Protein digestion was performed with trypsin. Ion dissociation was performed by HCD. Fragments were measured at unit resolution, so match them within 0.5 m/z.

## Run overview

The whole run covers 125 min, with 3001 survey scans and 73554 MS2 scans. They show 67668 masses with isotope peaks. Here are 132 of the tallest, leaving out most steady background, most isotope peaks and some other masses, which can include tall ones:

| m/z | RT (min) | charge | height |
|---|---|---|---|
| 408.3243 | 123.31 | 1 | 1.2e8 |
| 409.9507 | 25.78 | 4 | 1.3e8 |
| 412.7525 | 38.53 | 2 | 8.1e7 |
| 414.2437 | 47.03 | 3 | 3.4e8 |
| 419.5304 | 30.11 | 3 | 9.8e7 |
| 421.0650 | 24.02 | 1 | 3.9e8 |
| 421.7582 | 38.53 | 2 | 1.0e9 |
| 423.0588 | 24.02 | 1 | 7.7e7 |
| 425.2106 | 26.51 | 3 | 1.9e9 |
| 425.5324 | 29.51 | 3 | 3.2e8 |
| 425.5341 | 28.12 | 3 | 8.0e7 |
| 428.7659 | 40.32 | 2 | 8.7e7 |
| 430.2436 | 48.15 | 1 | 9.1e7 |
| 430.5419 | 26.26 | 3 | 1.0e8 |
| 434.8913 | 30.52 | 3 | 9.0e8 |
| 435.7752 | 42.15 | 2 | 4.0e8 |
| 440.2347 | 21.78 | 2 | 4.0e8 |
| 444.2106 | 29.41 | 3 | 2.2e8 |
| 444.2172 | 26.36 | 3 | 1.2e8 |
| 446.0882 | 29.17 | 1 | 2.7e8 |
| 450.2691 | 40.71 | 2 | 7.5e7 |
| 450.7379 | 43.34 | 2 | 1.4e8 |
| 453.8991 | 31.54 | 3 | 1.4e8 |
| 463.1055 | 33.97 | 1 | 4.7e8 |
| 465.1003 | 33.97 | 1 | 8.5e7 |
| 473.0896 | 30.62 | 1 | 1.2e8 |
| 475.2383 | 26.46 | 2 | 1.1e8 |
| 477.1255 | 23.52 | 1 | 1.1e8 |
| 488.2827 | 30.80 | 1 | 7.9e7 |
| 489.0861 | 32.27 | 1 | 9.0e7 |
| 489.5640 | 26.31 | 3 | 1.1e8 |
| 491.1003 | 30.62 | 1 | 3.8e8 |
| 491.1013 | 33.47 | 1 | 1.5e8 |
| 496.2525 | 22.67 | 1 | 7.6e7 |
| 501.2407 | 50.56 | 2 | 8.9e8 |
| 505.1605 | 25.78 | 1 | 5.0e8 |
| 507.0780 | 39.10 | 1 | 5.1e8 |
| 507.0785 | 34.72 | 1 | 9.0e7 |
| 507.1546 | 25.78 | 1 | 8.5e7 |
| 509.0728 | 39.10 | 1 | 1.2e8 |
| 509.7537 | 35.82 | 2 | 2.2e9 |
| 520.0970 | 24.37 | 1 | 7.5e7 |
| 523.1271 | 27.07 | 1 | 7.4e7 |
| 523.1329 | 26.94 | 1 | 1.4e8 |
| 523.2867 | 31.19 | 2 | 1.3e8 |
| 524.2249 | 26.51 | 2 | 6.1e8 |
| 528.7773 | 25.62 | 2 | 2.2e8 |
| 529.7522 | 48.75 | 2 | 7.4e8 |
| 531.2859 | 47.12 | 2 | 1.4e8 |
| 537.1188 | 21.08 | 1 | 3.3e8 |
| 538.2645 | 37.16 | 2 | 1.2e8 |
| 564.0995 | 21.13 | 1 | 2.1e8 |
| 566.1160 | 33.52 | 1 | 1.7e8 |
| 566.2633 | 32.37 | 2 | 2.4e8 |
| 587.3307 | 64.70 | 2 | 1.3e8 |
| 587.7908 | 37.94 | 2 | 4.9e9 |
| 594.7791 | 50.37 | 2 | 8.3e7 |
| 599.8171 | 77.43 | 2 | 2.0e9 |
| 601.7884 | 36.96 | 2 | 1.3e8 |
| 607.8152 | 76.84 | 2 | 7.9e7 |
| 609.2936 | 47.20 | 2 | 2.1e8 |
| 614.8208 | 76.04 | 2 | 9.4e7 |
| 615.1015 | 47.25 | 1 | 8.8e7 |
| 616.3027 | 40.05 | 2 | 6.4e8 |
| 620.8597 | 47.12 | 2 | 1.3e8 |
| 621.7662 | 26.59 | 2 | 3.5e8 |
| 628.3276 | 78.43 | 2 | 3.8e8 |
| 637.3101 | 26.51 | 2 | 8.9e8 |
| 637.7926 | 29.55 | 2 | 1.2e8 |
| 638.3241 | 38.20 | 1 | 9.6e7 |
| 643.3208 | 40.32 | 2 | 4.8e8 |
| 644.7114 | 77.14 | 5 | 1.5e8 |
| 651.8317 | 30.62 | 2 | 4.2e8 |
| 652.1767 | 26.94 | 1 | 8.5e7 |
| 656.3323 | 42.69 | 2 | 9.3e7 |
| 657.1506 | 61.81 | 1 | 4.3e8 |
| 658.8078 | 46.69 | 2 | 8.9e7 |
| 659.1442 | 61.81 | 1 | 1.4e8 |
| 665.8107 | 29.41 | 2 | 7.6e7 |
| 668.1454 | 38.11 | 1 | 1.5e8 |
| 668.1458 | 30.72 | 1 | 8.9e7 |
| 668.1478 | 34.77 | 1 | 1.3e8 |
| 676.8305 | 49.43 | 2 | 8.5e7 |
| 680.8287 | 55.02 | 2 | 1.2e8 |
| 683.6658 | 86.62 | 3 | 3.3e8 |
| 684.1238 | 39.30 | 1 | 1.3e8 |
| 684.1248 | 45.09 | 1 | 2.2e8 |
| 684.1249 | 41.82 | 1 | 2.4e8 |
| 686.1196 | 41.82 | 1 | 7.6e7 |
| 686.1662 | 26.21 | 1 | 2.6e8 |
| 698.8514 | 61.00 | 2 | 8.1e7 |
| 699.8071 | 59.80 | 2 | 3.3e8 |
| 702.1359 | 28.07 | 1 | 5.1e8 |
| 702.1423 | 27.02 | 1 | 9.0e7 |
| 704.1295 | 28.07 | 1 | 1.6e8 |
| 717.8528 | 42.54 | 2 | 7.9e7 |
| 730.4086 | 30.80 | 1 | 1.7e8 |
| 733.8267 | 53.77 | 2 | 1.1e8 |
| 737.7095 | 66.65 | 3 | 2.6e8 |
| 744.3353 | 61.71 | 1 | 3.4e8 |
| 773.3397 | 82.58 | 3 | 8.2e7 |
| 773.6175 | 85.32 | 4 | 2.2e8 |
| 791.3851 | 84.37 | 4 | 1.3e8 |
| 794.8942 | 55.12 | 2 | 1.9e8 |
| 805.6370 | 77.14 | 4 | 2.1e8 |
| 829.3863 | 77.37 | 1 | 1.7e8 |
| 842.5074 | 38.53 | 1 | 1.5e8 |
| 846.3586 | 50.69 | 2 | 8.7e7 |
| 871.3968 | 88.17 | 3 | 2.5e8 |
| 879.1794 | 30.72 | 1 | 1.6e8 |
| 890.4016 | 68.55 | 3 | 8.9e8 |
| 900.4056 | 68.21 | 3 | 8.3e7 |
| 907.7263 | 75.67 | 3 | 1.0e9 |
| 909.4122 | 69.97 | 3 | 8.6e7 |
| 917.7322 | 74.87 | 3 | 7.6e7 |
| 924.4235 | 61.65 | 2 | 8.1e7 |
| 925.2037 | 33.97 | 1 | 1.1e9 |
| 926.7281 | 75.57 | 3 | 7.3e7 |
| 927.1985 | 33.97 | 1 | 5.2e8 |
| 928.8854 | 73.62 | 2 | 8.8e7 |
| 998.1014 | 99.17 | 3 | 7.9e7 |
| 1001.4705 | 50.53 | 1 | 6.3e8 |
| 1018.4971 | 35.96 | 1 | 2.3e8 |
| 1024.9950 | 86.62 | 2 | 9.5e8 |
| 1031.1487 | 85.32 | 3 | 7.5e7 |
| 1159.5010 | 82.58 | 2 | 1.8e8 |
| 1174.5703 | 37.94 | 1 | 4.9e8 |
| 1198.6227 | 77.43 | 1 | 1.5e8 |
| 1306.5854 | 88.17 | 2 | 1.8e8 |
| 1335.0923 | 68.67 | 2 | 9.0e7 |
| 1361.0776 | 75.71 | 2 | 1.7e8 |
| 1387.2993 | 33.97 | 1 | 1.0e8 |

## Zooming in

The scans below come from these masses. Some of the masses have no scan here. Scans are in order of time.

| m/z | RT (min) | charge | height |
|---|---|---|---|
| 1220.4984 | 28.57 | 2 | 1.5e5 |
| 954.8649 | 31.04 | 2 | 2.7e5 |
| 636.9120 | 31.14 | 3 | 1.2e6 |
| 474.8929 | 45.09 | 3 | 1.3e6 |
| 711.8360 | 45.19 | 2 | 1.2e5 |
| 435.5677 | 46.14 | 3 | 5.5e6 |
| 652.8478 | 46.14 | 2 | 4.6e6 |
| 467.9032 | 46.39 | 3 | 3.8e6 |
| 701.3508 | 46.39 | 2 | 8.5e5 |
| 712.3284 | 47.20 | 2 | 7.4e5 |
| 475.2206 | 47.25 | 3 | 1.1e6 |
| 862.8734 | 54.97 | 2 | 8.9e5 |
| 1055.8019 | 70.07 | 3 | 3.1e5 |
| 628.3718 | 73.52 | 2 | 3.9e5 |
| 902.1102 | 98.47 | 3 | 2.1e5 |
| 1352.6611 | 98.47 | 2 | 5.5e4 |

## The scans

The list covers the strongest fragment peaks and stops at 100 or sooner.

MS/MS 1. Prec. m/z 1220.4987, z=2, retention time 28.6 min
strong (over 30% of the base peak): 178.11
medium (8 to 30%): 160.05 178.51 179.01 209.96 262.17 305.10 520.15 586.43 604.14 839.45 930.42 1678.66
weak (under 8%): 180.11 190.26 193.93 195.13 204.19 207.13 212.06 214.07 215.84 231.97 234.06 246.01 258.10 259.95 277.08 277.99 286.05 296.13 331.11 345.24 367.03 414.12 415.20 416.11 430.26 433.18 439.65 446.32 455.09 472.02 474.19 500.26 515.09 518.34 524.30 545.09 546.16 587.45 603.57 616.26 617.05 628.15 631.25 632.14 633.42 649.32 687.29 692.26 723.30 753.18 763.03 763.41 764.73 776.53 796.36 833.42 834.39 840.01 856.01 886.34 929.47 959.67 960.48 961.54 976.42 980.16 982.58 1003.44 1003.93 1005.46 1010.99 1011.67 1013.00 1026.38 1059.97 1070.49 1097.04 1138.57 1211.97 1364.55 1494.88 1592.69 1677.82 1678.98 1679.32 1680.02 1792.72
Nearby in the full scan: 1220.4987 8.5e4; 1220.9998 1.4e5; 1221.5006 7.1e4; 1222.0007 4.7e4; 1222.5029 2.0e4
Rank 1: (+57.02)-C(+57.02)SQSENPSEC(+57.02)QDKGEEELEK - 0.75
Peak annotations: 258.10 y2-H2O+ | 277.08 a2+ | 305.10 b2+ | 415.20 b3-H2O+ | 433.18 b3+ | 500.26 y4-H2O+ | 518.34 y4+ | 520.15 b4+ | 631.25 b5-H2O+ | 632.14 b5-NH3+ | 649.32 b5+ | 763.41 b6+ | 776.53 y6+ | 833.42 y7+ | 834.39 y7+ 13C | 839.45 y14++ | 929.47 b8-H2O+ | 930.42 b8-NH3+ | 961.54 y8+ | 1677.82 y14+

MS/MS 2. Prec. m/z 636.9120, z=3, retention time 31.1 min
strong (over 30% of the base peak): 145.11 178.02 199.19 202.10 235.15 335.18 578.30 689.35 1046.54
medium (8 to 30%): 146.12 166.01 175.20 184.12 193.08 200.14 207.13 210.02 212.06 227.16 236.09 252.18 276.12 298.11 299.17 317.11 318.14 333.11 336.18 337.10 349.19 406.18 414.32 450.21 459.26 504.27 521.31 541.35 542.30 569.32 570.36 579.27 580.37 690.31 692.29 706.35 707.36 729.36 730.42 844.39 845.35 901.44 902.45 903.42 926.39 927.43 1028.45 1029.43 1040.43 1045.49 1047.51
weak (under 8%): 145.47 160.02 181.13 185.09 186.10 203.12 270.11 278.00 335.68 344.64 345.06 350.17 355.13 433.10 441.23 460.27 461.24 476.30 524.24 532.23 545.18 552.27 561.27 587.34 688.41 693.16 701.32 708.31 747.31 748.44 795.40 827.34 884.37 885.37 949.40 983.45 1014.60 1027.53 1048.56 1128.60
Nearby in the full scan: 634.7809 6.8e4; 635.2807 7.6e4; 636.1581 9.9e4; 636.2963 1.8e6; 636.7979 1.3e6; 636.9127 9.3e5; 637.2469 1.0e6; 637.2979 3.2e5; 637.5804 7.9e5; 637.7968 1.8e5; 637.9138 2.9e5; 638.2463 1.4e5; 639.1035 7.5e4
Rank 1: FSC(+57.02)HC(+57.02)YQGYQGADC(+57.02)R - 0.99
Peak annotations: 175.20 y1+ | 207.13 a2+ | 235.15 b2+ | 318.14 y2-NH3+ | 335.18 y2+ | 450.21 y3+ | 504.27 y4-NH3+ or a4+ | 521.31 y4+ | 532.23 b4+ | 561.27 y5-NH3+ | 578.30 y5+ | 579.27 y5+ 13C | 688.41 y6-H2O+ | 689.35 y11++ | 692.29 b5+ | 693.16 b5+ 13C | 706.35 y6+ | 707.36 y6+ 13C | 827.34 a6+ | 926.39 y8+ | 927.43 y8+ 13C | 983.45 b7+ | 1040.43 b8+

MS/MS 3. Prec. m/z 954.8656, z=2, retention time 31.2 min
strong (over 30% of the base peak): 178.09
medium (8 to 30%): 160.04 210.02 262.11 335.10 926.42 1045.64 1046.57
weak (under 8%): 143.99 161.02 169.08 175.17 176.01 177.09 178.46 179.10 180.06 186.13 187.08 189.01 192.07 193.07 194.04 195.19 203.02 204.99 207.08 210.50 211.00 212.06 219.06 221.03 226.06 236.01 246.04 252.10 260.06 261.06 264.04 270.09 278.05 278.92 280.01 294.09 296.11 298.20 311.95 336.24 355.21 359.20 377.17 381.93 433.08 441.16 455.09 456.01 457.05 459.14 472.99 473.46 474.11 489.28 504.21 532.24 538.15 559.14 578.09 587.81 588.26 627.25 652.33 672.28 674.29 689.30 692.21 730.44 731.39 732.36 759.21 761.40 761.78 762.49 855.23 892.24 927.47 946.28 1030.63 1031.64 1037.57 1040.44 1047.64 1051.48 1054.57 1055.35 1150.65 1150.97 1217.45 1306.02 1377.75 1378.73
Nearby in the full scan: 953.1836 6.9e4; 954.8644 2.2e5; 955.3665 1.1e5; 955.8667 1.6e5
The same neutral mass as scan 2, in a different charge state and at about the same time. The peaks in common include that scan's b4+, b5+, y1+, y2+, y5+ and y8+.
Rank 1: FSC(+57.02)HC(+57.02)YQGYQGADC(+57.02)R - 0.90
Peak annotations: 175.17 y1+ | 207.08 a2+ | 335.10 y2+ | 377.17 b3-H2O+ | 532.24 b4+ | 578.09 y5+ | 692.21 b5+ | 926.42 y8+ | 927.47 y8+ 13C | 1037.57 y9-NH3+ | 1054.57 y9+ | 1217.45 y10+ | 1377.75 y11+ | 1378.73 y11+ 13C

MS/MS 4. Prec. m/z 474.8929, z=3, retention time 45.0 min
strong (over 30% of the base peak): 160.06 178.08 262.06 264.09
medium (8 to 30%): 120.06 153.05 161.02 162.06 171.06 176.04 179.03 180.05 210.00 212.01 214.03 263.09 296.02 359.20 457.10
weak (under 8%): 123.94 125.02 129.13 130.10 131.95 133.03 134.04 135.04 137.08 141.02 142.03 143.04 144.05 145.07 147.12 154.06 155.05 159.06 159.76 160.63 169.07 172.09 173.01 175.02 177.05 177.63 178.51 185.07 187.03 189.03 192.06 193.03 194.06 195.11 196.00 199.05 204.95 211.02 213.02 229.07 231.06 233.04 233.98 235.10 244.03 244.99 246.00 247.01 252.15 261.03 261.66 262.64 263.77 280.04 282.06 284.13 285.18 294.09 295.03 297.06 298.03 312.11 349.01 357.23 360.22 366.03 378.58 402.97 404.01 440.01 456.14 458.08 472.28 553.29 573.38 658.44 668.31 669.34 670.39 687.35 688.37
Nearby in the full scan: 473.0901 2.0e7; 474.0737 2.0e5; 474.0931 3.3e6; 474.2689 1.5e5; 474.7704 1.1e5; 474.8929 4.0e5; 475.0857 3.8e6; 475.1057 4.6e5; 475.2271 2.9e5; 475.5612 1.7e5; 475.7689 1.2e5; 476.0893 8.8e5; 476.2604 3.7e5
Rank 1: DPNHFGPADLPDK - 0.95
Peak annotations: 120.06 Imm-F | 147.12 y1+ | 180.05 y3++ | 262.06 y2+ | 359.20 y3+ | 360.22 y3+ 13C | 472.28 y4+ | 658.44 y6+ | 668.31 b6+

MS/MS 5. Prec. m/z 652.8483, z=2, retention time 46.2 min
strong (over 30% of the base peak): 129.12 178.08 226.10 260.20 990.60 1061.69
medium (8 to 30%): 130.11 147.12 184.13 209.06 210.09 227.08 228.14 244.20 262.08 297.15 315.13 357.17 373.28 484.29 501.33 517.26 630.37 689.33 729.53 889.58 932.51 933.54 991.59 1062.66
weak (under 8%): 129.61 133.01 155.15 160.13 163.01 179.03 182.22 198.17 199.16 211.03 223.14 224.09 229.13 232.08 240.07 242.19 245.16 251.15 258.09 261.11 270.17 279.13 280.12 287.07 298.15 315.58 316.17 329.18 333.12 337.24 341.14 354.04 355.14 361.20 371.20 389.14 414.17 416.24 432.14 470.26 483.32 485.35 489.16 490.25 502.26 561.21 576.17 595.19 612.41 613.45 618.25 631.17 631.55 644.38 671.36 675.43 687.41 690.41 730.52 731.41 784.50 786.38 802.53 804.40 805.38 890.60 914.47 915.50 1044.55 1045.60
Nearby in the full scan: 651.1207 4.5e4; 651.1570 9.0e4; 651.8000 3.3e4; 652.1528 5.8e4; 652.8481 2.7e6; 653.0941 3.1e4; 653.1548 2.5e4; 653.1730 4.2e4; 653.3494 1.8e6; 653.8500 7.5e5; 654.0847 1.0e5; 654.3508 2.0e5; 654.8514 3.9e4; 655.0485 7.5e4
Rank 1: DKATC(+57.02)VEQILK - 0.99
Peak annotations: 129.12 y1-H2O+ | 147.12 y1+ | 226.10 b2-H2O+ | 242.19 y2-H2O+ | 244.20 b2+ | 260.20 y2+ | 297.15 b3-H2O+ | 315.13 b3+ | 373.28 y3+ | 416.24 b4+ | 483.32 y4-H2O+ | 484.29 y4-NH3+ | 485.35 y4-NH3+ 13C | 501.33 y4+ | 502.26 y4+ 13C | 612.41 y5-H2O+ | 630.37 y5+ | 675.43 b6+ | 729.53 y6+ | 730.52 y6+ 13C | 786.38 b7-H2O+ | 804.40 b7+ | 805.38 b7+ 13C | 889.58 y7+ | 890.60 y7+ 13C | 914.47 b8-H2O+ | 932.51 b8+ | 933.54 b8+ 13C | 990.60 y8+ | 991.59 y8+ 13C | 1044.55 y9-NH3+ | 1045.60 b9+ | 1061.69 y9+ | 1062.66 y9+ 13C

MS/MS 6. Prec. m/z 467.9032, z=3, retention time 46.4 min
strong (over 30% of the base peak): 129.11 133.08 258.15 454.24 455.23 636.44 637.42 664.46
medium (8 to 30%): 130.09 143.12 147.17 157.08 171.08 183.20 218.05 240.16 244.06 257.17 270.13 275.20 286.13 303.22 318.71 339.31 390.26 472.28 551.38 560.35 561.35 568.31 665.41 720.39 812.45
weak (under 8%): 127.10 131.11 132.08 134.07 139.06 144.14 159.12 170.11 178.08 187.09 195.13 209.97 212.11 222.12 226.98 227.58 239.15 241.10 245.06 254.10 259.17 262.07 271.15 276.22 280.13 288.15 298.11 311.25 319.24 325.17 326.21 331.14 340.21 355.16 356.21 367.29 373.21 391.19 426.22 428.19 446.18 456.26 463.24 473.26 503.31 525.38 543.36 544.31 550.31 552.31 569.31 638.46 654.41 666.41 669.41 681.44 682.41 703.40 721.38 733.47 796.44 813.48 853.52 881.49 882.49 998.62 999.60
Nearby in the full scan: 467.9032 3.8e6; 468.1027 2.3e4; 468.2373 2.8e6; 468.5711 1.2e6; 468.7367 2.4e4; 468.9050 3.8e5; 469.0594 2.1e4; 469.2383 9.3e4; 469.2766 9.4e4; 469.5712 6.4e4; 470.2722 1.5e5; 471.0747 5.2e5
Rank 1: EWRPIC(+57.02)GIDQK - 0.99
Peak annotations: 129.11 y1-H2O+ | 147.17 y1+ | 159.12 Imm-W | 257.17 y2-H2O+ | 258.15 y2-NH3+ | 275.20 y2+ | 288.15 a2+ | 373.21 y3-NH3+ | 390.26 y3+ | 391.19 y3+ 13C | 454.24 b3-H2O+ | 455.23 b3-H2O+ 13C | 472.28 b3+ | 473.26 b3+ 13C | 503.31 y4+ | 551.38 b4-H2O+ | 560.35 y5+ | 561.35 y5+ 13C | 682.41 b5+ | 720.39 y6+ | 721.38 y6+ 13C | 881.49 b7-H2O+ | 882.49 b7-H2O+ 13C

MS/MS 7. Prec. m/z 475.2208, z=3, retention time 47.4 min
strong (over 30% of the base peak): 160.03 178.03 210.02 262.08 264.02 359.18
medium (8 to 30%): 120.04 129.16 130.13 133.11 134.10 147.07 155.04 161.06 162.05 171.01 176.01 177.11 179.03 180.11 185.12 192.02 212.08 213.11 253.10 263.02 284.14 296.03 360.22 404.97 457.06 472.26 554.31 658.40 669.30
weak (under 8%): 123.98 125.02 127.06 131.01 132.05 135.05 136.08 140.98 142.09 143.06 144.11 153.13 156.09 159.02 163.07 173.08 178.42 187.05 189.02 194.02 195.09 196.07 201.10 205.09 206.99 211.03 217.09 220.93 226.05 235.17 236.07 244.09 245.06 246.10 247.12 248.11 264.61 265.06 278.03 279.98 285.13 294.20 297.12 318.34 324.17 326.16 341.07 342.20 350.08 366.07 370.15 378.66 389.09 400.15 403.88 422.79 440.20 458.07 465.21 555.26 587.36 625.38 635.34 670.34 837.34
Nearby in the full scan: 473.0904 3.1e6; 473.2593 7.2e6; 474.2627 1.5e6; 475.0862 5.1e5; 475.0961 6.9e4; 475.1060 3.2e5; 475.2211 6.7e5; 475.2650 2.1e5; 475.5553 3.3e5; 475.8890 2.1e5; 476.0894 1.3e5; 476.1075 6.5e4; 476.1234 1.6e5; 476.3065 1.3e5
Relative to scan 4, this peptide measures about 0.98 Da heavier. Shared peaks include scan 4's y1+, y2+, y3+, y4+ and y6+.
Rank 1: DPN(+0.98)HFGPADLPDK - 0.95
Peak annotations: 120.04 Imm-F | 129.16 y1-H2O+ | 147.07 y1+ | 185.12 a2+ | 213.11 b2+ | 244.09 y2-H2O+ | 262.08 y2+ | 359.18 y3+ | 360.22 y3+ 13C | 465.21 b4+ | 472.26 y4+ | 587.36 y5+ | 658.40 y6+ | 669.30 b6+ | 670.34 b6+ 13C | 837.34 b8+

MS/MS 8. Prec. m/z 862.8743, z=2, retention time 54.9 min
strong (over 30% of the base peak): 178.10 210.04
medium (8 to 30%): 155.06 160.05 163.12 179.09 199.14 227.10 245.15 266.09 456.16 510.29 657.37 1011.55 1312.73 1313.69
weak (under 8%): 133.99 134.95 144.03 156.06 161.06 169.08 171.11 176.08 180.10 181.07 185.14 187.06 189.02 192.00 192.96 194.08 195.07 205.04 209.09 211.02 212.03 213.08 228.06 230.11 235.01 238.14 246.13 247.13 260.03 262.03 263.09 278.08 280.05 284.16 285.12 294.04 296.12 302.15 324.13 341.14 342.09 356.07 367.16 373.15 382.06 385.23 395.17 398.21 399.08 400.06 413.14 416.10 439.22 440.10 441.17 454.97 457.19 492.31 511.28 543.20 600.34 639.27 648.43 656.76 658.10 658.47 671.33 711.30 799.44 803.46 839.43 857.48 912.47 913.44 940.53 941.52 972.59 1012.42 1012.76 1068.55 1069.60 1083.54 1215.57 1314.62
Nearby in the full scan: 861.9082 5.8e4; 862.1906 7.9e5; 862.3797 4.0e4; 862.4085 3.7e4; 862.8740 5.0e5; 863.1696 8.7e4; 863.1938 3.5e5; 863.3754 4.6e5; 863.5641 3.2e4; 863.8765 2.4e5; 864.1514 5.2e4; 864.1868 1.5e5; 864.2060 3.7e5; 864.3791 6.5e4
Rank 1: EGPEPDQDSLFHAGPE - 0.99
Peak annotations: 169.08 b2-H2O+ | 178.10 y4-H2O++ | 187.06 b2+ | 227.10 y2-H2O+ | 245.15 y2+ | 266.09 b3-H2O+ | 302.15 y3+ | 373.15 y4+ | 385.23 a4+ | 395.17 b4-H2O+ | 413.14 b4+ | 510.29 y5+ or b5+ | 657.37 y6+ | 839.43 y8-H2O+ | 857.48 y8+ | 972.59 y9+ | 1068.55 b10+ | 1069.60 b10+ 13C | 1083.54 y10-NH3+ | 1312.73 y12+

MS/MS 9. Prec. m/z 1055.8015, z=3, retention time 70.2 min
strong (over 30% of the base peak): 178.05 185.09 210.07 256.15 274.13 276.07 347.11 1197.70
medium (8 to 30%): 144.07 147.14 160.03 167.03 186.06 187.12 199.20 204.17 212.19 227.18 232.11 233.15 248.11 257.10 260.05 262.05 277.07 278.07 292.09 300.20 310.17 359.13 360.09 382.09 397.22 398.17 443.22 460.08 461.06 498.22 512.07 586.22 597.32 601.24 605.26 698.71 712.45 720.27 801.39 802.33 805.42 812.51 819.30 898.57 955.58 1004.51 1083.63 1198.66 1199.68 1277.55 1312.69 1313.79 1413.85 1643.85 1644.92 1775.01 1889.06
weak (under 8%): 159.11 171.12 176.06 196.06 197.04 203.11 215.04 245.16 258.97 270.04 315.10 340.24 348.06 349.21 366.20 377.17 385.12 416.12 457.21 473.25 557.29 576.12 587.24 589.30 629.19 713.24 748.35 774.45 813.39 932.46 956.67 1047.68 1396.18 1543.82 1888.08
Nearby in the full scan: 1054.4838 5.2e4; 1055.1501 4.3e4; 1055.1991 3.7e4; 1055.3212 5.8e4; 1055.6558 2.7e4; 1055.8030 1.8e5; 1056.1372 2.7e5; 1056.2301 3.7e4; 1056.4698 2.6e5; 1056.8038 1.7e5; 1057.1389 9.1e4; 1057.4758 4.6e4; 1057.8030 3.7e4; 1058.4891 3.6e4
Rank 1: DC(+57.02)ALDEDTC(+57.02)VVIMTETN(+0.98)NKGSVDVTSYK - 0.50; or DC(+57.02)ALDEDTC(+57.02)VVIMTETNN(+0.98)KGSVDVTSYK - 0.45
Peak annotations for the first candidate: 147.14 y1+ | 199.20 y3++ | 248.11 a2+ | 276.07 b2+ | 292.09 y2-H2O+ | 310.17 y2+ | 347.11 b3+ | 397.22 y3+ | 460.08 b4+ | 498.22 y4+ | 557.29 b5-H2O+ | 597.32 y5+ | 712.45 y6+ | 801.39 b7-H2O+ | 812.51 b14++ | 819.30 b7+ | 898.57 y8+ | 955.58 y9+ | 956.67 y9+ 13C | 1083.63 y10+ | 1197.70 y11+ | 1198.66 y11+ 13C | 1312.69 y12+ | 1313.79 y12+ 13C | 1413.85 y13+ | 1643.85 y15+ | 1644.92 y15+ 13C | 1888.08 y17+ | 1889.06 y17+ 13C

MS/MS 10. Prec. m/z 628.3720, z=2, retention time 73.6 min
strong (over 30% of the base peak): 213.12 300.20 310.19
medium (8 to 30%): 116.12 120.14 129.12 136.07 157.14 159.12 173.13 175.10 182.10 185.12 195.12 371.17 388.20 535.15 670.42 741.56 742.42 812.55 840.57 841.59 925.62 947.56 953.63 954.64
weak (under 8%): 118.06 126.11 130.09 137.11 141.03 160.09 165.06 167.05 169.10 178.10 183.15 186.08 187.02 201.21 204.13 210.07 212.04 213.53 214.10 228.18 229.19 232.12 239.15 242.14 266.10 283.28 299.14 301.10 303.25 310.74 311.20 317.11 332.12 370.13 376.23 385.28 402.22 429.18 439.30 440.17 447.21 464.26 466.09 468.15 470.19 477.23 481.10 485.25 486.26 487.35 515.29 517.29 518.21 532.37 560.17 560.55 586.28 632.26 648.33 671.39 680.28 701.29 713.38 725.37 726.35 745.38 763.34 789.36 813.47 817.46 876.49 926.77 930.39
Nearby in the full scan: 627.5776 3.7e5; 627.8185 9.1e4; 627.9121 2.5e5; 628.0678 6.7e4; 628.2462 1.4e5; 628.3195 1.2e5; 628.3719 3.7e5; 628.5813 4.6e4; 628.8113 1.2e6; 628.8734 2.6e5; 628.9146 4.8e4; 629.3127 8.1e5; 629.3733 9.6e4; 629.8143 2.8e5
Rank 1: RTEVLAAVIAGGV - 0.85
Peak annotations: 118.06 y1+ | 129.12 a1+ | 157.14 y2-H2O+ | 175.10 y2+ | 232.12 y3+ | 303.25 y4+ | 370.13 b3-NH3+ | 515.29 y6+ | 670.42 b6+ | 671.39 b6+ 13C | 741.56 b7+ | 742.42 b7+ 13C | 812.55 a8+ | 840.57 b8+ | 841.59 b8+ 13C | 925.62 a9+ | 953.63 b9+

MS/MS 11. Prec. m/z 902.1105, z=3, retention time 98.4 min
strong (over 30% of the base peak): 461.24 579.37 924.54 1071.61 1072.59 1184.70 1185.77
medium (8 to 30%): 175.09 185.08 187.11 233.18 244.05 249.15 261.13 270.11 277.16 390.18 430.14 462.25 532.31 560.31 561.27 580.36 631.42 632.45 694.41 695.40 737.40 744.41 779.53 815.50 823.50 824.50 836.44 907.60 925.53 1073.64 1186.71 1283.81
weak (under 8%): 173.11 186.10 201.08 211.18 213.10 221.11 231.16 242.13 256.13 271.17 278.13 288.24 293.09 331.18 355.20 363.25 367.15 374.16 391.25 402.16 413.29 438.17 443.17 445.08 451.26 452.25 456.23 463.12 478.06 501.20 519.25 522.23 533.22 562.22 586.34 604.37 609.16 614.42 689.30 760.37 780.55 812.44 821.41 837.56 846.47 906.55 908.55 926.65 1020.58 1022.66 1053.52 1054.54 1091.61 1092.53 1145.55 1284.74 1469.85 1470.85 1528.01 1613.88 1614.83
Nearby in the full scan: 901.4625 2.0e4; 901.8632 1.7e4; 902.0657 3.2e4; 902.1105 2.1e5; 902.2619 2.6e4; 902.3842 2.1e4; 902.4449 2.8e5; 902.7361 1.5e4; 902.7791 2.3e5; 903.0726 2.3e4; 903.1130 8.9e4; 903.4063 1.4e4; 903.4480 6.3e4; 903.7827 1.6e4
Rank 1: FEPYEAVALASGGEVIFTEDQYIR - 0.99
Peak annotations: 175.09 y1+ | 249.15 a2+ | 277.16 b2+ | 288.24 y2+ | 374.16 b3+ | 451.26 y3+ | 519.25 b4-H2O+ | 579.37 y4+ | 580.36 y4+ 13C | 694.41 y5+ | 695.40 y5+ 13C | 737.40 b6+ | 823.50 y6+ | 824.50 y6+ 13C | 836.44 b7+ | 906.55 y7-H2O+ | 907.60 b8+ | 908.55 b8+ 13C | 924.54 y7+ | 925.53 y7+ 13C | 1020.58 b9+ | 1053.52 y8-H2O+ | 1071.61 y8+ | 1072.59 y8+ 13C | 1091.61 b10+ | 1092.53 b10+ 13C | 1184.70 y9+ | 1185.77 y9+ 13C | 1283.81 y10+ | 1284.74 y10+ 13C | 1469.85 y12+ | 1470.85 y12+ 13C | 1613.88 y14+ | 1614.83 y14+ 13C

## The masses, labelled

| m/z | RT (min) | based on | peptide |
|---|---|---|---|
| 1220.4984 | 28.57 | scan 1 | (+57.02)-C(+57.02)SQSENPSEC(+57.02)QDKGEEELEK (uncertain) |
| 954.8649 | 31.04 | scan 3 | FSC(+57.02)HC(+57.02)YQGYQGADC(+57.02)R |
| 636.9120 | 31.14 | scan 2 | FSC(+57.02)HC(+57.02)YQGYQGADC(+57.02)R |
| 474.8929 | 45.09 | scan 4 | DPNHFGPADLPDK |
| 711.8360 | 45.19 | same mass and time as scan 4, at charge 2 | DPNHFGPADLPDK |
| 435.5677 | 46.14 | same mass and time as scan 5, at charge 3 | DKATC(+57.02)VEQILK |
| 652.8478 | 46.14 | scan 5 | DKATC(+57.02)VEQILK |
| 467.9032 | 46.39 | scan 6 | EWRPIC(+57.02)GIDQK |
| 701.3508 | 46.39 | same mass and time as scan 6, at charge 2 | EWRPIC(+57.02)GIDQK |
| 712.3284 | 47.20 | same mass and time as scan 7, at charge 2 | DPN(+0.98)HFGPADLPDK |
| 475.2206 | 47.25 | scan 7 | DPN(+0.98)HFGPADLPDK |
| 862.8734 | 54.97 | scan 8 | EGPEPDQDSLFHAGPE |
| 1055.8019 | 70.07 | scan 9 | DC(+57.02)ALDEDTC(+57.02)VVIMTETN(+0.98)NKGSVDVTSYK (site uncertain) |
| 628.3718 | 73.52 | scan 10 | RTEVLAAVIAGGV |
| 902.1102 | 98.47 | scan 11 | FEPYEAVALASGGEVIFTEDQYIR |
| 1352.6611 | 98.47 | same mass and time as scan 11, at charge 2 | FEPYEAVALASGGEVIFTEDQYIR |